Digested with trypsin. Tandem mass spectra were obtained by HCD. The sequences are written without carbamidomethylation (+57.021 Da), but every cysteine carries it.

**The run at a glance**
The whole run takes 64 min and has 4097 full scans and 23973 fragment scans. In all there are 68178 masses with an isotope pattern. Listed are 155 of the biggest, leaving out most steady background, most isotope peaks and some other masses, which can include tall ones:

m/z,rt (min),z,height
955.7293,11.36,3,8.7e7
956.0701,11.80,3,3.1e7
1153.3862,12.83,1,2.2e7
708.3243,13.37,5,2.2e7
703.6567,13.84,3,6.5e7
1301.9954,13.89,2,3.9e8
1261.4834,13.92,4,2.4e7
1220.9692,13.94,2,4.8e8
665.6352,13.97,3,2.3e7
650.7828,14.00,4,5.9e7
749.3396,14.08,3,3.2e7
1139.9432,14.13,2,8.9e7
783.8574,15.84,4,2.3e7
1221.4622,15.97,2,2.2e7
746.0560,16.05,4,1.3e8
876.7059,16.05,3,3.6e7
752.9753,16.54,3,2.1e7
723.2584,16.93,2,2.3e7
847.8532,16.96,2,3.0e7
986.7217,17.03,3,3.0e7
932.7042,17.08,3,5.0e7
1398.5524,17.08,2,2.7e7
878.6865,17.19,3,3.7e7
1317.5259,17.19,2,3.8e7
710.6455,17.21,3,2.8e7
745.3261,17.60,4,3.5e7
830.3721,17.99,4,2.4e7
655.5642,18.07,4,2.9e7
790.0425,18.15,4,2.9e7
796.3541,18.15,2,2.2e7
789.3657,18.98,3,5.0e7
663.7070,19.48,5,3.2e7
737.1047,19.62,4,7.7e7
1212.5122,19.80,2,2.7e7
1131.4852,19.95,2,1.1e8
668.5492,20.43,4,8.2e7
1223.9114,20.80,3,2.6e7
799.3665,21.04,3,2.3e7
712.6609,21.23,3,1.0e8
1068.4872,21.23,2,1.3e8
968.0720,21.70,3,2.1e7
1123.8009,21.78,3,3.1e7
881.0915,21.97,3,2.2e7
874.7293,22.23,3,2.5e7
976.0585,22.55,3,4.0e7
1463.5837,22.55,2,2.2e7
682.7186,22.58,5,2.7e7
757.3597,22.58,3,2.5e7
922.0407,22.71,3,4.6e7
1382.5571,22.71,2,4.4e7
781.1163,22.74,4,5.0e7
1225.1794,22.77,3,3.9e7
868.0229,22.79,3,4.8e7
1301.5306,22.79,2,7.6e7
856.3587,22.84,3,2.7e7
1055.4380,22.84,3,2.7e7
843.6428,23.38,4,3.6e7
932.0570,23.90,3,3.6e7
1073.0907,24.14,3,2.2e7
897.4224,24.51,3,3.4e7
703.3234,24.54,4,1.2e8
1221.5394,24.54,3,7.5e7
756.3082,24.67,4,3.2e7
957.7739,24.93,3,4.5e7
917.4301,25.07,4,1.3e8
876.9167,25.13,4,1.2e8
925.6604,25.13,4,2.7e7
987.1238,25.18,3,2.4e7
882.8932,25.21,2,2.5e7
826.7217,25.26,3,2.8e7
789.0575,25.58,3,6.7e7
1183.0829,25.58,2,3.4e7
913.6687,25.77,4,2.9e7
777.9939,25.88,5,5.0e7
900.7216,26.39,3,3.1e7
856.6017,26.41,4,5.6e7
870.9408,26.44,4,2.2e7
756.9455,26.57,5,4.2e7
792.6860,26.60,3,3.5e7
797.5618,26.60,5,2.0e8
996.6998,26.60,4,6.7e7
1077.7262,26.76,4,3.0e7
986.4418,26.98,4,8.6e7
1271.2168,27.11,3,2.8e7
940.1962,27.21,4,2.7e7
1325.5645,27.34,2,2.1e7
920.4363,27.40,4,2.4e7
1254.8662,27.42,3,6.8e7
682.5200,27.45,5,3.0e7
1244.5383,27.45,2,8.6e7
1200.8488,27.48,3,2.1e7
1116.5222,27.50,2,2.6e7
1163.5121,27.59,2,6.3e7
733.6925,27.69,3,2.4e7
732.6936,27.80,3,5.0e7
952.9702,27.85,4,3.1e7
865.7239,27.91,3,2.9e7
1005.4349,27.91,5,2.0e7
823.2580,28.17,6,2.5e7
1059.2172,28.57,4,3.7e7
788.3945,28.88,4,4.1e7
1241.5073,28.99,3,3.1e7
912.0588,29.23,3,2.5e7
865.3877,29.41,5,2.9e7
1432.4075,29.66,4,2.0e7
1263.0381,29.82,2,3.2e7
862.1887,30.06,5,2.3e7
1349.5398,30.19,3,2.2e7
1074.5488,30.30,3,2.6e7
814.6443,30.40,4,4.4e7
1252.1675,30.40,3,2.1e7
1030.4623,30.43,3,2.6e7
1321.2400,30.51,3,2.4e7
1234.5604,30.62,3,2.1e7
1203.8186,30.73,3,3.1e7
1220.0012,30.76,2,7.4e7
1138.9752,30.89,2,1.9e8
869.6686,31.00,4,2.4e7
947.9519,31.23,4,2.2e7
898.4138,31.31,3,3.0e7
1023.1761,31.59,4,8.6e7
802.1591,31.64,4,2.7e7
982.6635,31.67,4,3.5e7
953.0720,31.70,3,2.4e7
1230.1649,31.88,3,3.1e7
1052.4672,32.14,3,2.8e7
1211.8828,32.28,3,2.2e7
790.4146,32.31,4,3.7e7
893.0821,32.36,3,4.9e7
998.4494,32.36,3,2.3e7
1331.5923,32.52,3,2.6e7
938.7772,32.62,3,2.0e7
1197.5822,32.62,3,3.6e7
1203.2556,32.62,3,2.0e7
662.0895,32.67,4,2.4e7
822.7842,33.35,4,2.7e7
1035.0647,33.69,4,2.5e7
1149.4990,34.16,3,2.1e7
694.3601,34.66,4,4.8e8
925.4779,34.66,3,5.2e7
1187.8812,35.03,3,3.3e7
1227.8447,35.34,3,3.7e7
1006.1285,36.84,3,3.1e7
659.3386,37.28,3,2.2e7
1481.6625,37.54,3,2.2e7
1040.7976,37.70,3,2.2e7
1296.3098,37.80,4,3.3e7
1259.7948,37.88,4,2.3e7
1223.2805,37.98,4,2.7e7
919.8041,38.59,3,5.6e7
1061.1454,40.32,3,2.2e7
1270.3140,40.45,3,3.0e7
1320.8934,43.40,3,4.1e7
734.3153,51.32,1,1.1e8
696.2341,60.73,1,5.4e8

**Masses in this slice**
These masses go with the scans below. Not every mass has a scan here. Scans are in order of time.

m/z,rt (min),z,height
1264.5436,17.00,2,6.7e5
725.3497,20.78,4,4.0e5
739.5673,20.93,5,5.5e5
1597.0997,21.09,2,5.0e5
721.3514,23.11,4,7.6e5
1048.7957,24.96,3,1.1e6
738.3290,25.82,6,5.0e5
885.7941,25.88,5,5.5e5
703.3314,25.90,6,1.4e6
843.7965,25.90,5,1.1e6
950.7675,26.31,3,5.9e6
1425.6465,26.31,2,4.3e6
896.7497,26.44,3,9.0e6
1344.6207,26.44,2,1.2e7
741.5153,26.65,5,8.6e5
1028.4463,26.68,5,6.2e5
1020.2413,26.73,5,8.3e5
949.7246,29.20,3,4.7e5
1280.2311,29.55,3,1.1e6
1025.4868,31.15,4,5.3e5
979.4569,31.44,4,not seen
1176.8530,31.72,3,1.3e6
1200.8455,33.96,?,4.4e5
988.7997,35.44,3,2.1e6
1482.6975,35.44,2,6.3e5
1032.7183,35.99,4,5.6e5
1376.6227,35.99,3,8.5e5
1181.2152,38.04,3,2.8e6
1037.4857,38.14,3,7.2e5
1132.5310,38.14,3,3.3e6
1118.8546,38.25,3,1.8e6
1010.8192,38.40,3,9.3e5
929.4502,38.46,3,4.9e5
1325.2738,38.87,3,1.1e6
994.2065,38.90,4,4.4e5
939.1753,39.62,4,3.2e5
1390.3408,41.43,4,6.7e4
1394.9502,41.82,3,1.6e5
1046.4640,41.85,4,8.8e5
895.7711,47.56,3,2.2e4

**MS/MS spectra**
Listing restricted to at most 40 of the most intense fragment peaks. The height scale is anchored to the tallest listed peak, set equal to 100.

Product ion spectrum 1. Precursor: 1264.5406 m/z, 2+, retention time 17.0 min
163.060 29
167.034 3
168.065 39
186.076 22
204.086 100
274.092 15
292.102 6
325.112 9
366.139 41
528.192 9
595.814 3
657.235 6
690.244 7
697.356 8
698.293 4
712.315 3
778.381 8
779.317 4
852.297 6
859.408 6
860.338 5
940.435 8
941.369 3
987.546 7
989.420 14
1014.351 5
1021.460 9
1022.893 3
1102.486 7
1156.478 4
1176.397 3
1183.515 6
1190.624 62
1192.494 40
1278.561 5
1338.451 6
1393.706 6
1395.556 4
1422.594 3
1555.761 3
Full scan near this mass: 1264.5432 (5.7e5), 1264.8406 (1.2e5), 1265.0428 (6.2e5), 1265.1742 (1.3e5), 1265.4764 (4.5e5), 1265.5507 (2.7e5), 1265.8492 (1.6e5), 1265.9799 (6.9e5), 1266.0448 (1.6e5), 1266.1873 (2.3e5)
Best match: unknown

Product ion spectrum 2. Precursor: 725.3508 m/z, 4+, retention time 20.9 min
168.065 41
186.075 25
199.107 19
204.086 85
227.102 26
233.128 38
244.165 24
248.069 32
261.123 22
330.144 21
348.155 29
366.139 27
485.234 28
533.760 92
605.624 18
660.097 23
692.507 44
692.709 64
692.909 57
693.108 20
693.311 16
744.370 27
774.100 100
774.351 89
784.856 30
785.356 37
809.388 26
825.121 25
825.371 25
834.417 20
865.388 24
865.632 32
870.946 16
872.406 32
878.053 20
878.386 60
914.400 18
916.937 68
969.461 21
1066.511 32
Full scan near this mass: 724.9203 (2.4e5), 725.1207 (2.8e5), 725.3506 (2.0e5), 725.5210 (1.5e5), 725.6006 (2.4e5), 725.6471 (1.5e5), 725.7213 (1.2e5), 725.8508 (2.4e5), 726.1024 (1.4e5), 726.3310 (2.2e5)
Best match: SPRPQQDPARPQEPTM[Oxidation]PPPETPSEGR
ID confidence: 60%
Competing matches: none in contention
Peak annotations:
168.065 41 ?
186.075 25 ?
199.107 19 ?
204.086 85 ?
227.102 26 ?
233.128 38 ?
244.165 24 ?
248.069 32 ?
261.123 22 ?
330.144 21 ?
348.155 29 ?
366.139 27 ?
485.234 28 y9++
533.760 92 y10++
605.624 18 ?
660.097 23 ?
692.507 44 ?
692.709 64 ?
692.909 57 ?
693.108 20 ?
693.311 16 ?
744.370 27 b13++
774.100 100 ?
774.351 89 ?
784.856 30 ?
785.356 37 ?
809.388 26 b7
825.121 25 ?
825.371 25 ?
834.417 20 b15-H2O++
865.388 24 ?
865.632 32 ?
870.946 16 ?
872.406 32 y8
878.053 20 ?
878.386 60 ?
914.400 18 ?
916.937 68 b16++
969.461 21 y9
1066.511 32 y10

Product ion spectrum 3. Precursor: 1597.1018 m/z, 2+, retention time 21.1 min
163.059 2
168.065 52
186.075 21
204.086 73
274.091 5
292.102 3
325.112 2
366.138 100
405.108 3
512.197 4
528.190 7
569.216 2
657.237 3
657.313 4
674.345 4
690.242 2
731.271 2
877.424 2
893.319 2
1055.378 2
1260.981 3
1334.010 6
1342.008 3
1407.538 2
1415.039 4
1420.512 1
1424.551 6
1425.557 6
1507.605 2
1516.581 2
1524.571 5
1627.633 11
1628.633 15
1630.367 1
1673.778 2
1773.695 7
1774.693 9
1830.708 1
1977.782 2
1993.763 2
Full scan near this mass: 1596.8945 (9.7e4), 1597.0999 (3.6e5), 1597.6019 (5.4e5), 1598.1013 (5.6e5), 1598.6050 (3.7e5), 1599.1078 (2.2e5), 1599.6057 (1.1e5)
Best match: none found

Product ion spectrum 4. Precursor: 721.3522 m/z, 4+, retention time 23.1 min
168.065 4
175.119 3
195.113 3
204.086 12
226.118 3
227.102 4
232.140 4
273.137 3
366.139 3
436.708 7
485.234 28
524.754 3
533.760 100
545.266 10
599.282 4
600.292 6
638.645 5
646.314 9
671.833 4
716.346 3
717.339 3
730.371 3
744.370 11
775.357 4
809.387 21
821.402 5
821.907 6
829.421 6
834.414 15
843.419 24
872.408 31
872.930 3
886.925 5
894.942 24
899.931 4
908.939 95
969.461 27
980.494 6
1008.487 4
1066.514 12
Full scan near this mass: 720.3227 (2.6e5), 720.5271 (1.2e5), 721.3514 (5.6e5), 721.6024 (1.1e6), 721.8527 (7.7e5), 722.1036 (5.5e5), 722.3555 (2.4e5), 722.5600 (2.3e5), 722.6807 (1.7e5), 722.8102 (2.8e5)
Best match: SPRPQQDPARPQEPTMPPPETPSEGR
ID confidence: 90%
Competing matches: none in contention
Peak annotations:
168.065 4 ?
175.119 3 y1
195.113 3 int PP
204.086 12 ?
226.118 3 int PQ
227.102 4 int EP
232.140 4 y2
273.137 3 y5++
366.139 3 ?
436.708 7 y8++
485.234 28 y9++
524.754 3 y10-H2O++
533.760 100 y10++
545.266 10 y5
599.282 4 y11++
600.292 6 ?
638.645 5 b17+++
646.314 9 y6
671.833 4 ?
716.346 3 ?
717.339 3 ?
730.371 3 ?
744.370 11 b13++
775.357 4 y7
809.387 21 b7
821.402 5 ?
821.907 6 ?
829.421 6 ?
834.414 15 b15-H2O++
843.419 24 b15++
872.408 31 y8
872.930 3 ?
886.925 5 ?
894.942 24 ?
899.931 4 b16-H2O++
908.939 95 b16++
969.461 27 y9
980.494 6 ?
1008.487 4 ?
1066.514 12 y10

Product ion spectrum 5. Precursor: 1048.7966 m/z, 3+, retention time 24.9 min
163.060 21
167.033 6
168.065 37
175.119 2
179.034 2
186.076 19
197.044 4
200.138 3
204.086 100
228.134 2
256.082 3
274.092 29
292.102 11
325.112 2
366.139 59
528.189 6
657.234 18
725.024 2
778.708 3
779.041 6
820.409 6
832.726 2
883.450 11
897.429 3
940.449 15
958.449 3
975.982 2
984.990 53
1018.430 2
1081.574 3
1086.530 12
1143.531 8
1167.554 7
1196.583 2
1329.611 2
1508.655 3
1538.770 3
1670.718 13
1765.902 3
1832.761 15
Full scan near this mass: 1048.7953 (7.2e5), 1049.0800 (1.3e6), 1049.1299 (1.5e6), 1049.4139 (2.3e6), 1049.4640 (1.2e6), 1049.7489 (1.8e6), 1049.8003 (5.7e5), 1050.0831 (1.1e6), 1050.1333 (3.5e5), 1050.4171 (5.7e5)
Best match: no peptide assigned

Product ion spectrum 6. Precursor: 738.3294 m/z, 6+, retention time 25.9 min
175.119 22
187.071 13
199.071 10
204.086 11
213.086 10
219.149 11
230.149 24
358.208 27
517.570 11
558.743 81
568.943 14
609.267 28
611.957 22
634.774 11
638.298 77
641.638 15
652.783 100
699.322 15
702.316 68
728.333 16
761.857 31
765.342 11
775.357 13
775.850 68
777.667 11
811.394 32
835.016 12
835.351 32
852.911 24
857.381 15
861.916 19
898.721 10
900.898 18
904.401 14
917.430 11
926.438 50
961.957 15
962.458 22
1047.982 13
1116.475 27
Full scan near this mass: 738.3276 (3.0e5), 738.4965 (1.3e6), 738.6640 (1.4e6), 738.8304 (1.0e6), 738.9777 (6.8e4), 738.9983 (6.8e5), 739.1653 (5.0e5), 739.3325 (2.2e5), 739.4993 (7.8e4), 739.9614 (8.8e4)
Best match: TKQPQENTTHVEEVTEAGDSEGEQSYFVSTPDEHPGGHDR
ID confidence: 90%
Competing matches: none in contention
Peak annotations:
175.119 22 y1
187.071 13 int EG
199.071 10 ?
204.086 11 ?
213.086 10 int PD
219.149 11 ?
230.149 24 b2
358.208 27 b3
517.570 11 y14+++
558.743 81 y10++
568.943 14 ?
609.267 28 y11++
611.957 22 ?
634.774 11 ?
638.298 77 y6
641.638 15 b17+++
652.783 100 y12++
699.322 15 ?
702.316 68 y13++
728.333 16 ?
761.857 31 b13++
765.342 11 ?
775.357 13 y7
775.850 68 y14++
777.667 11 y21+++
811.394 32 b14++
835.016 12 y23+++
835.351 32 y23+++ iso1
852.911 24 b15-H2O++
857.381 15 y15++
861.916 19 b15++
898.721 10 ?
900.898 18 y16++
904.401 14 y8
917.430 11 b16-H2O++
926.438 50 b16++
961.957 15 b17++
962.458 22 b17++ iso1
1047.982 13 b19++
1116.475 27 y10

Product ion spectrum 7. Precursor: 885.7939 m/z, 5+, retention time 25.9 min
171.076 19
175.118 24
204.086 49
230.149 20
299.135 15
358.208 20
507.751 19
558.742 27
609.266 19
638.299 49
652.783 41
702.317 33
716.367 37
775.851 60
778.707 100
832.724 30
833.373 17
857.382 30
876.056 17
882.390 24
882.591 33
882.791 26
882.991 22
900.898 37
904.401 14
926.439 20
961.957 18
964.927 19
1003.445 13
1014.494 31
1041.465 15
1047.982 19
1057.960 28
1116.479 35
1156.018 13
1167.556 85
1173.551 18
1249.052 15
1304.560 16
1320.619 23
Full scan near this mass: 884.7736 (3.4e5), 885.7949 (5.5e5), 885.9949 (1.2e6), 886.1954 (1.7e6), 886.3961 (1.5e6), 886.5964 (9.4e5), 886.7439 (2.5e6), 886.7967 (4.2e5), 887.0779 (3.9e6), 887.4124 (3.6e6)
The same neutral mass as scan 6, at another charge and at about the same time. The peaks in common include scan 6's y10, y10++, y11++, y12++, y13++, y14++, y15++ and y16++.
Best match: TKQPQENTTHVEEVTEAGDSEGEQSYFVSTPDEHPGGHDR
ID confidence: 90%
Competing matches: none in contention
Peak annotations:
171.076 19 ?
175.118 24 y1
204.086 49 ?
230.149 20 b2
299.135 15 ?
358.208 20 b3
507.751 19 ?
558.742 27 y10++
609.266 19 y11++
638.299 49 y6
652.783 41 y12++
702.317 33 y13++
716.367 37 ?
775.851 60 y14++
778.707 100 ?
832.724 30 ?
833.373 17 ?
857.382 30 y15++
876.056 17 ?
882.390 24 parent-NH3^5
882.591 33 parent-NH3^5 iso1
882.791 26 parent-NH3^5 iso2
882.991 22 parent-NH3^5 iso3
900.898 37 y16++
904.401 14 y8
926.439 20 b16++
961.957 18 b17++
964.927 19 y17++
1003.445 13 ?
1014.494 31 ?
1041.465 15 ?
1047.982 19 b19++
1057.960 28 y19++
1116.479 35 y10
1156.018 13 b21++
1167.556 85 ?
1173.551 18 ?
1249.052 15 b23++
1304.560 16 y12
1320.619 23 ?

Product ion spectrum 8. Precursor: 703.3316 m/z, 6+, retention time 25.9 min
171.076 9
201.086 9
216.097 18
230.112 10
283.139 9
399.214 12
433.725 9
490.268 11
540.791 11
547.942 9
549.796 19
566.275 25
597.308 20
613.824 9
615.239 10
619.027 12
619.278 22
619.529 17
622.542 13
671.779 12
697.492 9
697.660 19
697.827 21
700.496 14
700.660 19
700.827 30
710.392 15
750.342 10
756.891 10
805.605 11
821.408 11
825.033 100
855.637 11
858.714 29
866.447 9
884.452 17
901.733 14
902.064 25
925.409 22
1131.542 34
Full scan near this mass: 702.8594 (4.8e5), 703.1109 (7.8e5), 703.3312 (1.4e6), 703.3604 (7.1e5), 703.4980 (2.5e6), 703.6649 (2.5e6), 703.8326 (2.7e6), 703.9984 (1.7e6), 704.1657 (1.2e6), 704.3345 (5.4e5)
Best match: NTRPQISSLTQSQAETPSGDM[Oxidation]HQHEGHIPNAVDSCLQK
ID confidence: 90%
Competing matches: none in contention
Peak annotations:
171.076 9 ?
201.086 9 int AE
216.097 18 b2
230.112 10 int TQ
283.139 9 int PNA
399.214 12 b7++
433.725 9 b8-H2O++
490.268 11 b9-H2O++
540.791 11 b10-H2O++
547.942 9 ?
549.796 19 b10++
566.275 25 y10++
597.308 20 b5
613.824 9 b11++
615.239 10 ?
619.027 12 ?
619.278 22 ?
619.529 17 ?
622.542 13 ?
671.779 12 ?
697.492 9 ?
697.660 19 ?
697.827 21 ?
700.496 14 parent-NH3^6
700.660 19 parent-NH3^6 iso1
700.827 30 parent-NH3^6 iso2
710.392 15 b6
750.342 10 y6
756.891 10 b14++
805.605 11 ?
821.408 11 b15++
825.033 100 y22+++
855.637 11 ?
858.714 29 y23+++
866.447 9 b8-H2O
884.452 17 b8
901.733 14 y24+++
902.064 25 y24+++ iso1
925.409 22 y25+++
1131.542 34 y10

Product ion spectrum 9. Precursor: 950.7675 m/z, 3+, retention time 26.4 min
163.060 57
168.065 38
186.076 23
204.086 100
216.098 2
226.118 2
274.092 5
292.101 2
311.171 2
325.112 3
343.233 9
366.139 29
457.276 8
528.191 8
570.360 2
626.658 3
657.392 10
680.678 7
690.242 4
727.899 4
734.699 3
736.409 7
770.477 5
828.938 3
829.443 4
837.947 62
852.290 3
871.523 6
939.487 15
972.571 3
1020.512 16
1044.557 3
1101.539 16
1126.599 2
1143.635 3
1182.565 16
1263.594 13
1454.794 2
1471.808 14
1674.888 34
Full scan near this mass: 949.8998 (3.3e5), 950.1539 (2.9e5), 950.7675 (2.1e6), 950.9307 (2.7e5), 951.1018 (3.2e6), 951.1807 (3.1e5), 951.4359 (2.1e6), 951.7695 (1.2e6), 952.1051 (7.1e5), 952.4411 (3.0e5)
Best match: LSQGNTTLSINPVK, glycosylated (about 1378 Da of glycan, composition uncertain)
ID confidence: 90%
Competing matches: none in contention
Peak annotations:
163.060 57 ?
168.065 38 oxonium HexNAc-2H2O
186.076 23 oxonium HexNAc-H2O
204.086 100 oxonium HexNAc
216.098 2 int SQ
226.118 2 ?
274.092 5 ?
292.101 2 ?
311.171 2 b3-H2O
325.112 3 ?
343.233 9 y3
366.139 29 oxonium HexHexNAc
457.276 8 y4
528.191 8 oxonium Hex2HexNAc
570.360 2 y5
626.658 3 Y2+++
657.392 10 y6
680.678 7 Y3+++
690.242 4 ?
727.899 4 ?
734.699 3 Y4+++
736.409 7 Y0++
770.477 5 y7
828.938 3 ?
829.443 4 ?
837.947 62 Y1++
852.290 3 ?
871.523 6 y8
939.487 15 Y2++
972.571 3 y9
1020.512 16 Y3++
1044.557 3 ?
1101.539 16 Y4++
1126.599 2 y11-NH3
1143.635 3 y11
1182.565 16 Y5++
1263.594 13 ?
1454.794 2 ?
1471.808 14 Y0
1674.888 34 Y1

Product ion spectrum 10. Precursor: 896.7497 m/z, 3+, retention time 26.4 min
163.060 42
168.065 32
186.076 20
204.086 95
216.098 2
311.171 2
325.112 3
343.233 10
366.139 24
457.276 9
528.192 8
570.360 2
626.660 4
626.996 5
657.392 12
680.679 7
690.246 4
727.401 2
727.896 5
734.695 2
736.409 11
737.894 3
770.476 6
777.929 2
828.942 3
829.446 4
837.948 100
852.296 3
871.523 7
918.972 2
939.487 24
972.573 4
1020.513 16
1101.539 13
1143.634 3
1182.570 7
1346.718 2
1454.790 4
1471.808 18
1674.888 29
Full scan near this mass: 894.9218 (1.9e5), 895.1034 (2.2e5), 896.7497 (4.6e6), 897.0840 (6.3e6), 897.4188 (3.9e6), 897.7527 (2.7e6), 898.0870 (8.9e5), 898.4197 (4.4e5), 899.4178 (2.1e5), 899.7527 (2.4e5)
Best match: LSQGN[Glycan:HexNAc2Hex5]TTLSINPVK
ID confidence: 90%
Competing matches: none in contention
Peak annotations:
163.060 42 ?
168.065 32 oxonium HexNAc-2H2O
186.076 20 oxonium HexNAc-H2O
204.086 95 oxonium HexNAc
216.098 2 int SQ
311.171 2 b3-H2O
325.112 3 ?
343.233 10 y3
366.139 24 oxonium HexHexNAc
457.276 9 y4
528.192 8 oxonium Hex2HexNAc
570.360 2 y5
626.660 4 Y2+++
626.996 5 Y2+++ iso1
657.392 12 y6
680.679 7 Y3+++
690.246 4 ?
727.401 2 ?
727.896 5 ?
734.695 2 Y4+++
736.409 11 Y0++
737.894 3 ?
770.476 6 y7
777.929 2 ?
828.942 3 ?
829.446 4 ?
837.948 100 Y1++
852.296 3 ?
871.523 7 y8
918.972 2 ?
939.487 24 Y2++
972.573 4 y9
1020.513 16 Y3++
1101.539 13 Y4++
1143.634 3 y11
1182.570 7 Y5++
1346.718 2 ?
1454.790 4 ?
1471.808 18 Y0
1674.888 29 Y1

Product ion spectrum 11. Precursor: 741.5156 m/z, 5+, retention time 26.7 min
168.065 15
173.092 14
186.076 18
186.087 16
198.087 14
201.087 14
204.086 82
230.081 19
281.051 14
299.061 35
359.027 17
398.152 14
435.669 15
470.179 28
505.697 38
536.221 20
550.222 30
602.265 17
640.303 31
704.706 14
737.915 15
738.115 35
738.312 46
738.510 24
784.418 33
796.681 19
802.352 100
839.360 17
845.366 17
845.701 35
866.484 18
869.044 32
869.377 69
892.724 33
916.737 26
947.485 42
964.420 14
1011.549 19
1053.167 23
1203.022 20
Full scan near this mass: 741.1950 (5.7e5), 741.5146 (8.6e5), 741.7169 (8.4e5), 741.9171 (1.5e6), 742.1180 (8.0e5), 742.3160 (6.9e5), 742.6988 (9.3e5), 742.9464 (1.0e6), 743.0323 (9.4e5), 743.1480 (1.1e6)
Best match: YM[Oxidation]GTESQGSAAAEPEDDSFHWTPHTSVEPGHSDK
ID confidence: 60%
Competing matches: none in contention
Peak annotations:
168.065 15 ?
173.092 14 ?
186.076 18 ?
186.087 16 ?
198.087 14 ?
201.087 14 ?
204.086 82 ?
230.081 19 ?
281.051 14 ?
299.061 35 ?
359.027 17 ?
398.152 14 ?
435.669 15 ?
470.179 28 ?
505.697 38 ?
536.221 20 ?
550.222 30 ?
602.265 17 ?
640.303 31 y6
704.706 14 ?
737.915 15 parent-H2O^5
738.115 35 parent-NH3^5
738.312 46 parent-NH3^5 iso1
738.510 24 parent-NH3^5 iso2
784.418 33 ?
796.681 19 ?
802.352 100 y21+++
839.360 17 ?
845.366 17 y22+++
845.701 35 y22+++ iso1
866.484 18 ?
869.044 32 y23+++
869.377 69 y23+++ iso1
892.724 33 y24+++
916.737 26 ?
947.485 42 ?
964.420 14 y27+++
1011.549 19 ?
1053.167 23 ?
1203.022 20 y21++

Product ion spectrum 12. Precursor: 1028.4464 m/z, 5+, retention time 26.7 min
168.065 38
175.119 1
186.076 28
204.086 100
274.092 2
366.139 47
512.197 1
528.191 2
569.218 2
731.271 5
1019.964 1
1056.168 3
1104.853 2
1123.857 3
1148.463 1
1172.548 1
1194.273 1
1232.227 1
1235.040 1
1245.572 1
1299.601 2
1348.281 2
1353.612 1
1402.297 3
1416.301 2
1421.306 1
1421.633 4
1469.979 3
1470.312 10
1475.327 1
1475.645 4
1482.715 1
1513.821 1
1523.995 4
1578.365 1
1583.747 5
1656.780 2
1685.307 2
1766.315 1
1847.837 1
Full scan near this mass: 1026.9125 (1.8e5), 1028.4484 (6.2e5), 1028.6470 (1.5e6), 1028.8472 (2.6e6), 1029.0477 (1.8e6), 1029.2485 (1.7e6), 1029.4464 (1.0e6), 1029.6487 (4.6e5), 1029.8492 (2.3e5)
Best match: unknown

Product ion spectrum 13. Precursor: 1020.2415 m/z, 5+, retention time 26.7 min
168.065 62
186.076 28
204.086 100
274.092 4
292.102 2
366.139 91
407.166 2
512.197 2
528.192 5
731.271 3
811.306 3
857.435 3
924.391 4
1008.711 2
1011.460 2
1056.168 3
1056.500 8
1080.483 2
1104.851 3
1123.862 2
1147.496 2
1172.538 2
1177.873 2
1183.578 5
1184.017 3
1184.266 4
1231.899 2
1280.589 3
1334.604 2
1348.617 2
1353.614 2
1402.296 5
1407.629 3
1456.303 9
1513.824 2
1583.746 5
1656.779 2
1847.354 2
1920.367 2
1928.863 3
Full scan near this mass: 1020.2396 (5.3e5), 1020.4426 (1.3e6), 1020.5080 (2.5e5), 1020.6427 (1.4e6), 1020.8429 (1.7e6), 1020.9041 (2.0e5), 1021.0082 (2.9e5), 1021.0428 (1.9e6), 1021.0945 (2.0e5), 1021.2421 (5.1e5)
Best match: no peptide assigned

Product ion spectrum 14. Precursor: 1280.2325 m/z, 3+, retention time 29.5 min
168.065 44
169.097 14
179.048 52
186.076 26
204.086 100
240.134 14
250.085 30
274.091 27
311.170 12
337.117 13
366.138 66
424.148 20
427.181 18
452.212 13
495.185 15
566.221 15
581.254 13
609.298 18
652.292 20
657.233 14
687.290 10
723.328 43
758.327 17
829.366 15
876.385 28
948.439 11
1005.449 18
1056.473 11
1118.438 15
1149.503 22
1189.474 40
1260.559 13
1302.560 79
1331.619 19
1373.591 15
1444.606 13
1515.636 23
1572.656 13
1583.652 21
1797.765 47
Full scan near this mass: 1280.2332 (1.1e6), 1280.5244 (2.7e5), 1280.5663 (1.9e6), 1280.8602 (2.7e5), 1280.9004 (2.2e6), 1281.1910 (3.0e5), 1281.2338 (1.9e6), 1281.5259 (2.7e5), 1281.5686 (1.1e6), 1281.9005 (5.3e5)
Best match: none found

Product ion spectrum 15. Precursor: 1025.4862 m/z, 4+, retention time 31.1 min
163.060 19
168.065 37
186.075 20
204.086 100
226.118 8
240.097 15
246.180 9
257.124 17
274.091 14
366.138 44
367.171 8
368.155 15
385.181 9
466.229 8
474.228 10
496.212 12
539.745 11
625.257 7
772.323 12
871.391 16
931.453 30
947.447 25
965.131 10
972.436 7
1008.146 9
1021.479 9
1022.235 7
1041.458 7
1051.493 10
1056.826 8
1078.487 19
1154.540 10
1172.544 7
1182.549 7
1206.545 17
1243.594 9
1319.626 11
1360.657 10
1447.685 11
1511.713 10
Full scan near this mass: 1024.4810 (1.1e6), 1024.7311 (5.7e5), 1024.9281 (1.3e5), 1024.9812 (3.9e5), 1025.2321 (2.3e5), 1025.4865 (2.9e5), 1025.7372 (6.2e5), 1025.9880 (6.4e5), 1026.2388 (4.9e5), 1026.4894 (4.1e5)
Best match: TQHEEFVTSLAQQQQQQQQQQQQLQMPQM[Oxidation]EAEVK
ID confidence: 65%
Competing matches: TQHEEFVTSLAQQQQQQQQQQQQLQM[Oxidation]PQMEAEVK (confidence 25%)
The fragments leave the site open.
Peak annotations, assuming the first:
163.060 19 ?
168.065 37 ?
186.075 20 ?
204.086 100 ?
226.118 8 ?
240.097 15 b4-NH3++
246.180 9 y2
257.124 17 ?
274.091 14 ?
366.138 44 ?
367.171 8 b3
368.155 15 ?
385.181 9 int QQQ
466.229 8 ?
474.228 10 y8++
496.212 12 b4
539.745 11 y9++
625.257 7 b5
772.323 12 b6
871.391 16 b7
931.453 30 ?
947.447 25 y8
965.131 10 ?
972.436 7 b8
1008.146 9 ?
1021.479 9 ?
1022.235 7 ?
1041.458 7 b9-H2O
1051.493 10 ?
1056.826 8 ?
1078.487 19 y9
1154.540 10 b10-H2O
1172.544 7 b10
1182.549 7 ?
1206.545 17 y10
1243.594 9 b11
1319.626 11 y11
1360.657 10 ?
1447.685 11 y12
1511.713 10 y25-H2O++

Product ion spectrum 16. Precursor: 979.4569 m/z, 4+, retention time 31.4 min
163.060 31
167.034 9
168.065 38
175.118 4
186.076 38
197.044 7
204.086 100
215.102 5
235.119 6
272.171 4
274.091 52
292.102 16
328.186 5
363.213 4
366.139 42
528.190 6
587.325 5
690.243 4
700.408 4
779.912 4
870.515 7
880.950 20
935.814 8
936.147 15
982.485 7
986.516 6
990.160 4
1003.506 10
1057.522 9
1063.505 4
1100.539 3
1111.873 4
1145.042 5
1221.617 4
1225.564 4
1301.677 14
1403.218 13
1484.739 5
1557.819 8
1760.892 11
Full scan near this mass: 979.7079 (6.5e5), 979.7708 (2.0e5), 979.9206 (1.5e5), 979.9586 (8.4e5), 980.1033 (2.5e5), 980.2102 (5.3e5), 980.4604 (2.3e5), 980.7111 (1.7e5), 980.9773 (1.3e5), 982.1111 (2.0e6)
Best match: no confident match

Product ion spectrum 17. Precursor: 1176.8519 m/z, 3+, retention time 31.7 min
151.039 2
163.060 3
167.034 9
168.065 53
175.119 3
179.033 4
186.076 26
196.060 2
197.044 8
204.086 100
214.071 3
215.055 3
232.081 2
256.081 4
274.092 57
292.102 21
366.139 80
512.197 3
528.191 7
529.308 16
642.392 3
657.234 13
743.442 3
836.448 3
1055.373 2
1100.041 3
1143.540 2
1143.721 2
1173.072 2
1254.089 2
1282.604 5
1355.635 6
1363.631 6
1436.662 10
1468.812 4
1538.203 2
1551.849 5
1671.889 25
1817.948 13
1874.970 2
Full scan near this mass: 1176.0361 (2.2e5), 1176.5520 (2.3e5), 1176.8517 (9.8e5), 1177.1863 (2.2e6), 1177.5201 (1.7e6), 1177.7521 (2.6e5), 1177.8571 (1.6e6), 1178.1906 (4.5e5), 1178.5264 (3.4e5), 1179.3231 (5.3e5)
Best match: VEAAQN[Glycan:HexNAc4Hex5Fuc1NeuAc1]LTLPGSLR
ID confidence: 90%
Competing matches: none in contention
Peak annotations:
151.039 2 ?
163.060 3 ?
167.034 9 ?
168.065 53 oxonium HexNAc-2H2O
175.119 3 y1
179.033 4 ?
186.076 26 oxonium HexNAc-H2O
196.060 2 ?
197.044 8 ?
204.086 100 oxonium HexNAc
214.071 3 ?
215.055 3 ?
232.081 2 ?
256.081 4 ?
274.092 57 oxonium NeuAc-H2O
292.102 21 oxonium NeuAc
366.139 80 oxonium HexHexNAc
512.197 3 oxonium HexHexNAcFuc
528.191 7 oxonium Hex2HexNAc
529.308 16 y5
642.392 3 y6
657.234 13 oxonium HexHexNAcNeuAc
743.442 3 y7
836.448 3 Y1++
1055.373 2 ?
1100.041 3 Y4++
1143.540 2 ?
1143.721 2 ?
1173.072 2 ?
1254.089 2 ?
1282.604 5 ?
1355.635 6 ?
1363.631 6 ?
1436.662 10 ?
1468.812 4 Y0
1538.203 2 ?
1551.849 5 ?
1671.889 25 Y1
1817.948 13 Y1+Fuc
1874.970 2 Y2

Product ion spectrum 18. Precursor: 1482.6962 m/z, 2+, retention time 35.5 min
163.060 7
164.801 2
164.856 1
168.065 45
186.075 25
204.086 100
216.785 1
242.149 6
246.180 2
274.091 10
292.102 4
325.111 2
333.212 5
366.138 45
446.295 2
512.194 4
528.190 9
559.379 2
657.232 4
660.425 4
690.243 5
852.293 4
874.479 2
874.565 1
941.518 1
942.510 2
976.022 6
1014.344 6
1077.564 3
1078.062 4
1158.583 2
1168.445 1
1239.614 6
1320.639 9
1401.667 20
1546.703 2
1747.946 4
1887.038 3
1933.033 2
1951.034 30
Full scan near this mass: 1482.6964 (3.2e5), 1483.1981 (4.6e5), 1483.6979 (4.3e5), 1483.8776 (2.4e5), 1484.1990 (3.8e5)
Best match: LQLSNGNM[Oxidation]TLTLLSVK, glycosylated (about 1216 Da of glycan, composition uncertain)
ID confidence: 90%
Competing matches: none in contention
Peak annotations:
163.060 7 ?
164.801 2 ?
164.856 1 ?
168.065 45 oxonium HexNAc-2H2O
186.075 25 oxonium HexNAc-H2O
204.086 100 oxonium HexNAc
216.785 1 ?
242.149 6 b2
246.180 2 y2
274.091 10 ?
292.102 4 ?
325.111 2 ?
333.212 5 y3
366.138 45 oxonium HexHexNAc
446.295 2 y4
512.194 4 ?
528.190 9 oxonium Hex2HexNAc
559.379 2 y5
657.232 4 ?
660.425 4 y6
690.243 5 ?
852.293 4 ?
874.479 2 Y0++
874.565 1 y8
941.518 1 ?
942.510 2 ?
976.022 6 Y1++
1014.344 6 ?
1077.564 3 Y2++
1078.062 4 Y2++ iso1
1158.583 2 Y3++
1168.445 1 ?
1239.614 6 Y4++
1320.639 9 Y5++
1401.667 20 ?
1546.703 2 ?
1747.946 4 Y0
1887.038 3 ?
1933.033 2 ?
1951.034 30 Y1

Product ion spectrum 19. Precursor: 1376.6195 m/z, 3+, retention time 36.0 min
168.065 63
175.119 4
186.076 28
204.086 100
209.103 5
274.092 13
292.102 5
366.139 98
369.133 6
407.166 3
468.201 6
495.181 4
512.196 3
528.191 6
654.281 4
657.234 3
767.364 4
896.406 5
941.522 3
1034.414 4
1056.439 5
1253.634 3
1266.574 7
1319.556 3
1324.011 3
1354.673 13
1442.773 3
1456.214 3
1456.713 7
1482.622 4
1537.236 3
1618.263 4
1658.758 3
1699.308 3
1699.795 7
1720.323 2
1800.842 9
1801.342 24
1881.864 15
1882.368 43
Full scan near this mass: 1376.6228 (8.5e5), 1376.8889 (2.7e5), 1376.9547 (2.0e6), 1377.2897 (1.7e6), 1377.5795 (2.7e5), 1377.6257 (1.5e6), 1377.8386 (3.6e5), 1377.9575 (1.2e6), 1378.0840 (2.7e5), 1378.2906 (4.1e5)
Best match: AHCVWLECPIPDAPVVTNVTVK carrying about 1623 Da of N-glycan of unsettled composition
ID confidence: 90%
Competing matches: none in contention
Peak annotations:
168.065 63 oxonium HexNAc-2H2O
175.119 4 ?
186.076 28 oxonium HexNAc-H2O
204.086 100 oxonium HexNAc
209.103 5 b2
274.092 13 ?
292.102 5 ?
366.139 98 oxonium HexHexNAc
369.133 6 b3
407.166 3 ?
468.201 6 b4
495.181 4 ?
512.196 3 ?
528.191 6 oxonium Hex2HexNAc
654.281 4 b5
657.234 3 ?
767.364 4 b6
896.406 5 b7
941.522 3 ?
1034.414 4 ?
1056.439 5 b8
1253.634 3 ?
1266.574 7 b10
1319.556 3 ?
1324.011 3 ?
1354.673 13 Y1++
1442.773 3 ?
1456.214 3 Y2++
1456.713 7 Y2++ iso1
1482.622 4 ?
1537.236 3 Y3++
1618.263 4 Y4++
1658.758 3 ?
1699.308 3 ?
1699.795 7 ?
1720.323 2 ?
1800.842 9 ?
1801.342 24 ?
1881.864 15 ?
1882.368 43 ?

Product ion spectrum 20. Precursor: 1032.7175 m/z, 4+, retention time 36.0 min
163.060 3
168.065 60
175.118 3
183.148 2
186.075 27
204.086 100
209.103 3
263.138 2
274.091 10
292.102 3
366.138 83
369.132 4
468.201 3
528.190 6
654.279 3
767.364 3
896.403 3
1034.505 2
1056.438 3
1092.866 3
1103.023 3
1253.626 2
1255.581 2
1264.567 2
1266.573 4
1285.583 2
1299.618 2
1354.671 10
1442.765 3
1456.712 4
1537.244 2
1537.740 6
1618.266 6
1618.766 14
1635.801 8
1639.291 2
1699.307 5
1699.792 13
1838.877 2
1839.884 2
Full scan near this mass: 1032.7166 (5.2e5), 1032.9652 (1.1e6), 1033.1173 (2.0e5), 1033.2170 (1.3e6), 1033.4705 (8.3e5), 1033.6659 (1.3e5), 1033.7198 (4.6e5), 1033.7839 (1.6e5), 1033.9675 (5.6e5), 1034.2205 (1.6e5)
Best match: AHCVWLECPIPDAPVVTNVTVK carrying about 1623 Da of N-glycan of unsettled composition
ID confidence: 90%
Competing matches: none in contention
Peak annotations:
163.060 3 ?
168.065 60 oxonium HexNAc-2H2O
175.118 3 ?
183.148 2 ?
186.075 27 oxonium HexNAc-H2O
204.086 100 oxonium HexNAc
209.103 3 b2
263.138 2 ?
274.091 10 ?
292.102 3 ?
366.138 83 oxonium HexHexNAc
369.132 4 b3
468.201 3 b4
528.190 6 oxonium Hex2HexNAc
654.279 3 b5
767.364 3 b6
896.403 3 b7
1034.505 2 ?
1056.438 3 b8
1092.866 3 ?
1103.023 3 ?
1253.626 2 ?
1255.581 2 ?
1264.567 2 ?
1266.573 4 b10
1285.583 2 ?
1299.618 2 ?
1354.671 10 Y1++
1442.765 3 ?
1456.712 4 ?
1537.244 2 Y3++
1537.740 6 Y3++ iso1
1618.266 6 Y4++
1618.766 14 Y4++ iso1
1635.801 8 ?
1639.291 2 ?
1699.307 5 ?
1699.792 13 ?
1838.877 2 ?
1839.884 2 ?

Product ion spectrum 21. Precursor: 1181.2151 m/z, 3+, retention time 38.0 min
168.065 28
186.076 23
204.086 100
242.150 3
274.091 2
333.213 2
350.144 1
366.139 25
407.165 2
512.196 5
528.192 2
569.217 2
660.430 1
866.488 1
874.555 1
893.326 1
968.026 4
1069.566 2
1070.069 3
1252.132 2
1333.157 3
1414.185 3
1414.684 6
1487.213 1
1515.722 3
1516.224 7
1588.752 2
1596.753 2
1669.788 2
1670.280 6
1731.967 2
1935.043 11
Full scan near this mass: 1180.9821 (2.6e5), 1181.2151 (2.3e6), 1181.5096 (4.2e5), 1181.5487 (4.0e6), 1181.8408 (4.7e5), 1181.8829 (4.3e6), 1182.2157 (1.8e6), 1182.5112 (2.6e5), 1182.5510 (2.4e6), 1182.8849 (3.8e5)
Best match: LQLSNGN[Glycan:HexNAc5Hex4Fuc1]MTLTLLSVK
ID confidence: 90%
Competing matches: none in contention
Peak annotations:
168.065 28 oxonium HexNAc-2H2O
186.076 23 oxonium HexNAc-H2O
204.086 100 oxonium HexNAc
242.150 3 b2
274.091 2 ?
333.213 2 y3
350.144 1 ?
366.139 25 oxonium HexHexNAc
407.165 2 ?
512.196 5 oxonium HexHexNAcFuc
528.192 2 oxonium Hex2HexNAc
569.217 2 ?
660.430 1 y6
866.488 1 Y0++
874.555 1 y8
893.326 1 ?
968.026 4 Y1++
1069.566 2 Y2++
1070.069 3 Y2++ iso1
1252.132 2 ?
1333.157 3 ?
1414.185 3 ?
1414.684 6 ?
1487.213 1 ?
1515.722 3 ?
1516.224 7 ?
1588.752 2 ?
1596.753 2 ?
1669.788 2 ?
1670.280 6 ?
1731.967 2 Y0
1935.043 11 Y1

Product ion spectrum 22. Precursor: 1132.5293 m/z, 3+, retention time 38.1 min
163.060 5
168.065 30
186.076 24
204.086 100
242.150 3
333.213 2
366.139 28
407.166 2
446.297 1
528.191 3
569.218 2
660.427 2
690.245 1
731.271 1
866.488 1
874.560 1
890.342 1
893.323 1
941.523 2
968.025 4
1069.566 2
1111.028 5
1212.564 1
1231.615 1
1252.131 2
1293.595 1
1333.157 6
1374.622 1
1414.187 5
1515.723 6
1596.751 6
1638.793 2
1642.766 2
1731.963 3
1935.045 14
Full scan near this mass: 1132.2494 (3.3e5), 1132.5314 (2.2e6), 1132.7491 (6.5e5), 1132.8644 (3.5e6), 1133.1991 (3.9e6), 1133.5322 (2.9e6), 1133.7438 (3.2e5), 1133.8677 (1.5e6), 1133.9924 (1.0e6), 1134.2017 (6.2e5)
Best match: LQLSNGN[Glycan:HexNAc5Hex4]MTLTLLSVK
ID confidence: 90%
Competing matches: none in contention
Peak annotations:
163.060 5 ?
168.065 30 oxonium HexNAc-2H2O
186.076 24 oxonium HexNAc-H2O
204.086 100 oxonium HexNAc
242.150 3 b2
333.213 2 y3
366.139 28 oxonium HexHexNAc
407.166 2 ?
446.297 1 y4
528.191 3 oxonium Hex2HexNAc
569.218 2 ?
660.427 2 y6
690.245 1 ?
731.271 1 ?
866.488 1 Y0++
874.560 1 y8
890.342 1 ?
893.323 1 ?
941.523 2 ?
968.025 4 Y1++
1069.566 2 Y2++
1111.028 5 ?
1212.564 1 ?
1231.615 1 Y4++
1252.131 2 ?
1293.595 1 ?
1333.157 6 ?
1374.622 1 ?
1414.187 5 ?
1515.723 6 ?
1596.751 6 ?
1638.793 2 ?
1642.766 2 ?
1731.963 3 Y0
1935.045 14 Y1

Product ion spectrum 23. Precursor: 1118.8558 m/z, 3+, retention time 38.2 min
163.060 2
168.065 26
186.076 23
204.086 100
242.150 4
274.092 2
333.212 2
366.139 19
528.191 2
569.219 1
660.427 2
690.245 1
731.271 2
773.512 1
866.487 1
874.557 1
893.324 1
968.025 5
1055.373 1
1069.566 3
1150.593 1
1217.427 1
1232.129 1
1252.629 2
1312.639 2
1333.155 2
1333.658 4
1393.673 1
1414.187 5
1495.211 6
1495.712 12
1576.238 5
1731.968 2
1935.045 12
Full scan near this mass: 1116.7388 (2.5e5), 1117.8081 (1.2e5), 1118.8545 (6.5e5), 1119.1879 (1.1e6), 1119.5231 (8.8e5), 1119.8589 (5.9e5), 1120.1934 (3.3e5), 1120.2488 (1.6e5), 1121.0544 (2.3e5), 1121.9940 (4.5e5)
Best match: LQLSNGN[Glycan:HexNAc4Hex5]MTLTLLSVK
ID confidence: 90%
Competing matches: none in contention
Peak annotations:
163.060 2 ?
168.065 26 oxonium HexNAc-2H2O
186.076 23 oxonium HexNAc-H2O
204.086 100 oxonium HexNAc
242.150 4 b2
274.092 2 ?
333.212 2 y3
366.139 19 oxonium HexHexNAc
528.191 2 oxonium Hex2HexNAc
569.219 1 ?
660.427 2 y6
690.245 1 ?
731.271 2 ?
773.512 1 y7
866.487 1 Y0++
874.557 1 y8
893.324 1 ?
968.025 5 Y1++
1055.373 1 ?
1069.566 3 Y2++
1150.593 1 Y3++
1217.427 1 ?
1232.129 1 ?
1252.629 2 ?
1312.639 2 Y5++
1333.155 2 ?
1333.658 4 ?
1393.673 1 ?
1414.187 5 ?
1495.211 6 ?
1495.712 12 ?
1576.238 5 ?
1731.968 2 Y0
1935.045 12 Y1

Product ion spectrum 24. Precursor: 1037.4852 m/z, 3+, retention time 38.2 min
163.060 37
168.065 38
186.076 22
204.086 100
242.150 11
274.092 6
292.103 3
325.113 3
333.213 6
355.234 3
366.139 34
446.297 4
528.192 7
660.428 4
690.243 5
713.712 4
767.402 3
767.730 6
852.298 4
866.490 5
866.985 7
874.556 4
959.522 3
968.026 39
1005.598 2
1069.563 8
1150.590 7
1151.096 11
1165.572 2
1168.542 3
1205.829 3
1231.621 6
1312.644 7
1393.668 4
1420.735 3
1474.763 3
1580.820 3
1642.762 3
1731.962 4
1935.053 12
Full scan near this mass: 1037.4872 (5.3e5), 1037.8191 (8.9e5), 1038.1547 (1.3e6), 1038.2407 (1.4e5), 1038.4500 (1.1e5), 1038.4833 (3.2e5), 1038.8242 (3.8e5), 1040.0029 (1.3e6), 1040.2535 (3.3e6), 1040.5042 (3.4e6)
Best match: LQLSNGNMTLTLLSVK with an N-glycan of about 1378 Da, composition not settled
ID confidence: 90%
Competing matches: none in contention
Peak annotations:
163.060 37 ?
168.065 38 oxonium HexNAc-2H2O
186.076 22 oxonium HexNAc-H2O
204.086 100 oxonium HexNAc
242.150 11 b2
274.092 6 ?
292.103 3 ?
325.113 3 ?
333.213 6 y3
355.234 3 b3
366.139 34 oxonium HexHexNAc
446.297 4 y4
528.192 7 oxonium Hex2HexNAc
660.428 4 y6
690.243 5 ?
713.712 4 ?
767.402 3 Y3+++
767.730 6 Y3+++ iso1
852.298 4 ?
866.490 5 Y0++
866.985 7 Y0++ iso1
874.556 4 y8
959.522 3 ?
968.026 39 Y1++
1005.598 2 y9
1069.563 8 Y2++
1150.590 7 Y3++
1151.096 11 Y3++ iso1
1165.572 2 ?
1168.542 3 ?
1205.829 3 ?
1231.621 6 Y4++
1312.644 7 Y5++
1393.668 4 ?
1420.735 3 ?
1474.763 3 ?
1580.820 3 ?
1642.762 3 ?
1731.962 4 Y0
1935.053 12 Y1

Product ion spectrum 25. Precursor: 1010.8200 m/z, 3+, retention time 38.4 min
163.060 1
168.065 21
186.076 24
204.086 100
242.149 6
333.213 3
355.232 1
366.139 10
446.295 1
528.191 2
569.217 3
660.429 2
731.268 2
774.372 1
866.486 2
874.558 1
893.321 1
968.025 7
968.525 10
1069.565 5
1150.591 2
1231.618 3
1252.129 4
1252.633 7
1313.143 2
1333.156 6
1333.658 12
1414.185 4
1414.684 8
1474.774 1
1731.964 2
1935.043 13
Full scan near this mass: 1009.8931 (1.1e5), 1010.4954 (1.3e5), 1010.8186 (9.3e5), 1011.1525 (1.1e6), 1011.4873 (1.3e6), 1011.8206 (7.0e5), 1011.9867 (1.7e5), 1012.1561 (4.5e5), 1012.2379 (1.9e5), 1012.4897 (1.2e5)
Best match: LQLSNGN[Glycan:HexNAc4Hex3]MTLTLLSVK
ID confidence: 90%
Competing matches: none in contention
Peak annotations:
163.060 1 ?
168.065 21 oxonium HexNAc-2H2O
186.076 24 oxonium HexNAc-H2O
204.086 100 oxonium HexNAc
242.149 6 b2
333.213 3 y3
355.232 1 b3
366.139 10 oxonium HexHexNAc
446.295 1 y4
528.191 2 oxonium Hex2HexNAc
569.217 3 ?
660.429 2 y6
731.268 2 ?
774.372 1 ?
866.486 2 Y0++
874.558 1 y8
893.321 1 ?
968.025 7 Y1++
968.525 10 Y1++ iso1
1069.565 5 Y2++
1150.591 2 Y3++
1231.618 3 Y4++
1252.129 4 ?
1252.633 7 ?
1313.143 2 ?
1333.156 6 ?
1333.658 12 ?
1414.185 4 ?
1414.684 8 ?
1474.774 1 ?
1731.964 2 Y0
1935.043 13 Y1

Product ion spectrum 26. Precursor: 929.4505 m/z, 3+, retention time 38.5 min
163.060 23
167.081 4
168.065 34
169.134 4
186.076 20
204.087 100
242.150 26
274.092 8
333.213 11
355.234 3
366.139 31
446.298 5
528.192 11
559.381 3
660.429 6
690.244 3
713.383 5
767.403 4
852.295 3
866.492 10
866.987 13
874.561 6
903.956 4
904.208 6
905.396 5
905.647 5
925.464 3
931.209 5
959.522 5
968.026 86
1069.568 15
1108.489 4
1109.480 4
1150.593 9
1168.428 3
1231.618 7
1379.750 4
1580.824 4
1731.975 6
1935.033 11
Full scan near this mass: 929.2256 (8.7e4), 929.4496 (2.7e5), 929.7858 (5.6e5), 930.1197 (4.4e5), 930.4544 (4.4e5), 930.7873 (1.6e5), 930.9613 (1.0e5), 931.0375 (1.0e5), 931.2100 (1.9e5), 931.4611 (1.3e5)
Best match: LQLSNGN[Glycan:HexNAc2Hex4]MTLTLLSVK
ID confidence: 90%
Competing matches: none in contention
Peak annotations:
163.060 23 ?
167.081 4 ?
168.065 34 oxonium HexNAc-2H2O
169.134 4 ?
186.076 20 oxonium HexNAc-H2O
204.087 100 oxonium HexNAc
242.150 26 b2
274.092 8 ?
333.213 11 y3
355.234 3 b3
366.139 31 oxonium HexHexNAc
446.298 5 y4
528.192 11 oxonium Hex2HexNAc
559.381 3 y5
660.429 6 y6
690.244 3 ?
713.383 5 Y2+++
767.403 4 Y3+++
852.295 3 ?
866.492 10 Y0++
866.987 13 Y0++ iso1
874.561 6 y8
903.956 4 ?
904.208 6 ?
905.396 5 ?
905.647 5 ?
925.464 3 ?
931.209 5 ?
959.522 5 ?
968.026 86 Y1++
1069.568 15 Y2++
1108.489 4 ?
1109.480 4 ?
1150.593 9 Y3++
1168.428 3 ?
1231.618 7 Y4++
1379.750 4 ?
1580.824 4 ?
1731.975 6 Y0
1935.033 11 Y1

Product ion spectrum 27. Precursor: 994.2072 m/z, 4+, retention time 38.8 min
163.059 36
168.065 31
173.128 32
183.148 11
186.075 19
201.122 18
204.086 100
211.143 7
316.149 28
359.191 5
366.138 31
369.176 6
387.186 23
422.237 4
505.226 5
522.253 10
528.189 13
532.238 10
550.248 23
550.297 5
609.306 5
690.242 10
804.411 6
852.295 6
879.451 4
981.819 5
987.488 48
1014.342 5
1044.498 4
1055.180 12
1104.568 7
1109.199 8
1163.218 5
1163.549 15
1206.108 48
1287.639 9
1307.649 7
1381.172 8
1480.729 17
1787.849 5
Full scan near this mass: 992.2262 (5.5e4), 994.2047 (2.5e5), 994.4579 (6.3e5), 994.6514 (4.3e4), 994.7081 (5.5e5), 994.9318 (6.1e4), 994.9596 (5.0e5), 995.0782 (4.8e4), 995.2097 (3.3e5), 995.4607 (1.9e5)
Best match: SLDAYPILNQAQALEN[Glycan:HexNAc2Hex5]HTEVQFQK
ID confidence: 90%
Competing matches: none in contention
Peak annotations:
163.059 36 ?
168.065 31 oxonium HexNAc-2H2O
173.128 32 a2
183.148 11 int PI-CO
186.075 19 oxonium HexNAc-H2O
201.122 18 b2
204.086 100 oxonium HexNAc
211.143 7 int PI
316.149 28 b3
359.191 5 a4
366.138 31 oxonium HexHexNAc
369.176 6 b4-H2O
387.186 23 b4
422.237 4 y3
505.226 5 ?
522.253 10 a5
528.189 13 oxonium Hex2HexNAc
532.238 10 b5-H2O
550.248 23 b5
550.297 5 y4
609.306 5 ?
690.242 10 ?
804.411 6 ?
852.295 6 ?
879.451 4 y7
981.819 5 ?
987.488 48 Y1+++
1014.342 5 ?
1044.498 4 ?
1055.180 12 Y2+++
1104.568 7 ?
1109.199 8 Y3+++
1163.218 5 Y4+++
1163.549 15 Y4+++ iso1
1206.108 48 ?
1287.639 9 ?
1307.649 7 ?
1381.172 8 ?
1480.729 17 Y1++
1787.849 5 ?

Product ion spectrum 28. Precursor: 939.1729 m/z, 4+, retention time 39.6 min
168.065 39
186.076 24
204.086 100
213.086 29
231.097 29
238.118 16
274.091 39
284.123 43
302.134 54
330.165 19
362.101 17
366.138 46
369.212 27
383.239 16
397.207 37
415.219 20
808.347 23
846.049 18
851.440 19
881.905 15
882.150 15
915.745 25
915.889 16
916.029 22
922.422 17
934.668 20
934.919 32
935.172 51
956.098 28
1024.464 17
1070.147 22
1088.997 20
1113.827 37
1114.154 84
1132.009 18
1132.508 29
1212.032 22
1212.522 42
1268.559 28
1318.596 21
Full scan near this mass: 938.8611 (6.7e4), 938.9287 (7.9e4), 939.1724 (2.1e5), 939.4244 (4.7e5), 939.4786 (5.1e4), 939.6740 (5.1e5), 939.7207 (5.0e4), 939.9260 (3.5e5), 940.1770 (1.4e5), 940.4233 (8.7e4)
Best match: ETAIMDDLTEVLCSGAGGVHSGGSGDGAGSGGPGAQN[Deamidated]HVK
ID confidence: 80%
Competing matches: ETAIMDDLTEVLCSGAGGVHSGGSGDGAGSGGPGAQ[Deamidated]NHVK (confidence 5%)
The fragments leave the site open.
Peak annotations, assuming the first:
168.065 39 ?
186.076 24 ?
204.086 100 ?
213.086 29 b2-H2O
231.097 29 b2
238.118 16 ?
274.091 39 ?
284.123 43 b3-H2O
302.134 54 b3
330.165 19 int DLT
362.101 17 int MDD
366.138 46 ?
369.212 27 ?
383.239 16 y3
397.207 37 b4-H2O
415.219 20 b4
808.347 23 y28+++
846.049 18 y29+++
851.440 19 y8
881.905 15 ?
882.150 15 ?
915.745 25 ?
915.889 16 ?
916.029 22 ?
922.422 17 ?
934.668 20 parent-H2O++++
934.919 32 parent-NH3++++
935.172 51 parent-NH3++++ iso1
956.098 28 ?
1024.464 17 y24++
1070.147 22 y35+++
1088.997 20 ?
1113.827 37 y36+++
1114.154 84 y36+++ iso1
1132.009 18 y27++
1132.508 29 y27++ iso1
1212.032 22 y28++
1212.522 42 ?
1268.559 28 y29++
1318.596 21 ?

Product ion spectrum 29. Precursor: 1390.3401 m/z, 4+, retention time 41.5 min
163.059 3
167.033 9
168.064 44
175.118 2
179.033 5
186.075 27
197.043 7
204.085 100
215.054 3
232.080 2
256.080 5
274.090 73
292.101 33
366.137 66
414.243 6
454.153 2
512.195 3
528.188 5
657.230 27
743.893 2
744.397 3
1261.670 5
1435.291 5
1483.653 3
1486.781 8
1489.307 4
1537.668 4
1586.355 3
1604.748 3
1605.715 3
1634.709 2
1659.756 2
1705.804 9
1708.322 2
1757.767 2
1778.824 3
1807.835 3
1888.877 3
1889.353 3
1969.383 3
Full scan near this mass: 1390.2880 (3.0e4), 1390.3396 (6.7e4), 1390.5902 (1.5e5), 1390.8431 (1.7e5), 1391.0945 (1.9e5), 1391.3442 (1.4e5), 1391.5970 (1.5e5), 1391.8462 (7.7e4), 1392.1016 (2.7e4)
Best match: not identified

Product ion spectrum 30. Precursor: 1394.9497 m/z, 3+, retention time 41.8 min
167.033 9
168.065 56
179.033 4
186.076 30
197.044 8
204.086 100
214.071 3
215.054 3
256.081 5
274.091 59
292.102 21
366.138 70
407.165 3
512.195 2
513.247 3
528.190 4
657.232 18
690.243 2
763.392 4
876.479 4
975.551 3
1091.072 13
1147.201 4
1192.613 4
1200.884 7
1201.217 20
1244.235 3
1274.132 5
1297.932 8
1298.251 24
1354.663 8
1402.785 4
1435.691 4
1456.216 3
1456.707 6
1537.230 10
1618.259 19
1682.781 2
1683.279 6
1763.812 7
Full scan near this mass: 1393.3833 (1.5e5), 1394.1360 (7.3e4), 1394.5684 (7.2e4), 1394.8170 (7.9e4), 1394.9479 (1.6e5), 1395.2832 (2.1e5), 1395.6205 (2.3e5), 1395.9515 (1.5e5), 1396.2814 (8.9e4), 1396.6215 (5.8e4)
Best match: NSFNISNLLVLHLSHNR carrying about 2205 Da of N-glycan of unsettled composition
ID confidence: 90%
Competing matches: none in contention
Peak annotations:
167.033 9 ?
168.065 56 oxonium HexNAc-2H2O
179.033 4 ?
186.076 30 oxonium HexNAc-H2O
197.044 8 ?
204.086 100 oxonium HexNAc
214.071 3 ?
215.054 3 ?
256.081 5 ?
274.091 59 oxonium NeuAc-H2O
292.102 21 oxonium NeuAc
366.138 70 oxonium HexHexNAc
407.165 3 ?
512.195 2 ?
513.247 3 y4
528.190 4 oxonium Hex2HexNAc
657.232 18 oxonium HexHexNAcNeuAc
690.243 2 ?
763.392 4 y6
876.479 4 y7
975.551 3 y8
1091.072 13 Y1++
1147.201 4 ?
1192.613 4 Y2++
1200.884 7 ?
1201.217 20 ?
1244.235 3 ?
1274.132 5 ?
1297.932 8 ?
1298.251 24 ?
1354.663 8 Y4++
1402.785 4 y12
1435.691 4 Y5++
1456.216 3 ?
1456.707 6 ?
1537.230 10 ?
1618.259 19 ?
1682.781 2 ?
1683.279 6 ?
1763.812 7 ?

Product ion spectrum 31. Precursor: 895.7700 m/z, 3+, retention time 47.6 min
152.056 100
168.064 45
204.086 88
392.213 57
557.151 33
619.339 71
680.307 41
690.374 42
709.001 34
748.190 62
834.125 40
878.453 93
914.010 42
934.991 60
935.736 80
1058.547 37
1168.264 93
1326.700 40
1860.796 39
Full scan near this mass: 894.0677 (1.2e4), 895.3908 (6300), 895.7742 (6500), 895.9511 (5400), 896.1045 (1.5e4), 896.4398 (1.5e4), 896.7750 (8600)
Best match: ENENSSPVAGAFGVFSTISTAVQSTGK
ID confidence: 60%
Competing matches: none in contention
Peak annotations:
152.056 100 ?
168.064 45 ?
204.086 88 ?
392.213 57 y4
557.151 33 ?
619.339 71 y6
680.307 41 ?
690.374 42 y7
709.001 34 ?
748.190 62 ?
834.125 40 ?
878.453 93 y9
914.010 42 ?
934.991 60 ?
935.736 80 ?
1058.547 37 ?
1168.264 93 ?
1326.700 40 ?
1860.796 39 ?

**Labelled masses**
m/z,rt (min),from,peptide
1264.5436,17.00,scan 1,no label
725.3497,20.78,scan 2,SPRPQQDPARPQEPTM[Oxidation]PPPETPSEGR (uncertain)
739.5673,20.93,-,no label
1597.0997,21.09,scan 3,no label
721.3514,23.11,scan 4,SPRPQQDPARPQEPTMPPPETPSEGR
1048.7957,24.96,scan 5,no label
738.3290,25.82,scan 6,TKQPQENTTHVEEVTEAGDSEGEQSYFVSTPDEHPGGHDR
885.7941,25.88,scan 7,TKQPQENTTHVEEVTEAGDSEGEQSYFVSTPDEHPGGHDR
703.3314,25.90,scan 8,NTRPQISSLTQSQAETPSGDM[Oxidation]HQHEGHIPNAVDSCLQK
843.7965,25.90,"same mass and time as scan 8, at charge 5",NTRPQISSLTQSQAETPSGDM[Oxidation]HQHEGHIPNAVDSCLQK
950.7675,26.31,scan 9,LSQGNTTLSINPVK carrying about 1378 Da of N-glycan of unsettled composition
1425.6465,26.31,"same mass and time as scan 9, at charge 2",LSQGNTTLSINPVK carrying about 1378 Da of N-glycan of unsettled composition
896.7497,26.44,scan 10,LSQGN[Glycan:HexNAc2Hex5]TTLSINPVK
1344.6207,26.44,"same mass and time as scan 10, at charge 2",LSQGN[Glycan:HexNAc2Hex5]TTLSINPVK
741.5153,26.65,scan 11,YM[Oxidation]GTESQGSAAAEPEDDSFHWTPHTSVEPGHSDK (uncertain)
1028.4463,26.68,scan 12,no label
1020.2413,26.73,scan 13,no label
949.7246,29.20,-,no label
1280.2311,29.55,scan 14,no label
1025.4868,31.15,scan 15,TQHEEFVTSLAQQQQQQQQQQQQLQMPQM[Oxidation]EAEVK (site uncertain)
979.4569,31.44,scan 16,no label
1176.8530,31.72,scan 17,VEAAQN[Glycan:HexNAc4Hex5Fuc1NeuAc1]LTLPGSLR
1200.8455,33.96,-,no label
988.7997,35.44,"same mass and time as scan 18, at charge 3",LQLSNGNM[Oxidation]TLTLLSVK plus an N-glycan near 1216 Da; its composition is open
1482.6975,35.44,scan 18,"LQLSNGNM[Oxidation]TLTLLSVK, glycosylated (about 1216 Da of glycan, composition uncertain)"
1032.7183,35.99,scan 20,"AHCVWLECPIPDAPVVTNVTVK with an N-glycan of about 1623 Da, composition not settled"
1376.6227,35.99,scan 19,AHCVWLECPIPDAPVVTNVTVK plus an N-glycan near 1623 Da; its composition is open
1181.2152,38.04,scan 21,LQLSNGN[Glycan:HexNAc5Hex4Fuc1]MTLTLLSVK
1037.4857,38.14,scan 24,"LQLSNGNMTLTLLSVK with an N-glycan of about 1378 Da, composition not settled"
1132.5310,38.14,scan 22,LQLSNGN[Glycan:HexNAc5Hex4]MTLTLLSVK
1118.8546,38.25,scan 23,LQLSNGN[Glycan:HexNAc4Hex5]MTLTLLSVK
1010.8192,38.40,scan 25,LQLSNGN[Glycan:HexNAc4Hex3]MTLTLLSVK
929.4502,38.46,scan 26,LQLSNGN[Glycan:HexNAc2Hex4]MTLTLLSVK
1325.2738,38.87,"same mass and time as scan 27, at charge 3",SLDAYPILNQAQALEN[Glycan:HexNAc2Hex5]HTEVQFQK
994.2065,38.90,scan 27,SLDAYPILNQAQALEN[Glycan:HexNAc2Hex5]HTEVQFQK
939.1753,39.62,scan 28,ETAIMDDLTEVLCSGAGGVHSGGSGDGAGSGGPGAQN[Deamidated]HVK (site uncertain)
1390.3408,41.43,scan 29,no label
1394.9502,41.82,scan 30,"NSFNISNLLVLHLSHNR with an N-glycan of about 2205 Da, composition not settled"
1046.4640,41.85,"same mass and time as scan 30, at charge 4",NSFNISNLLVLHLSHNR carrying about 2205 Da of N-glycan of unsettled composition
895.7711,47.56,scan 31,ENENSSPVAGAFGVFSTISTAVQSTGK (uncertain)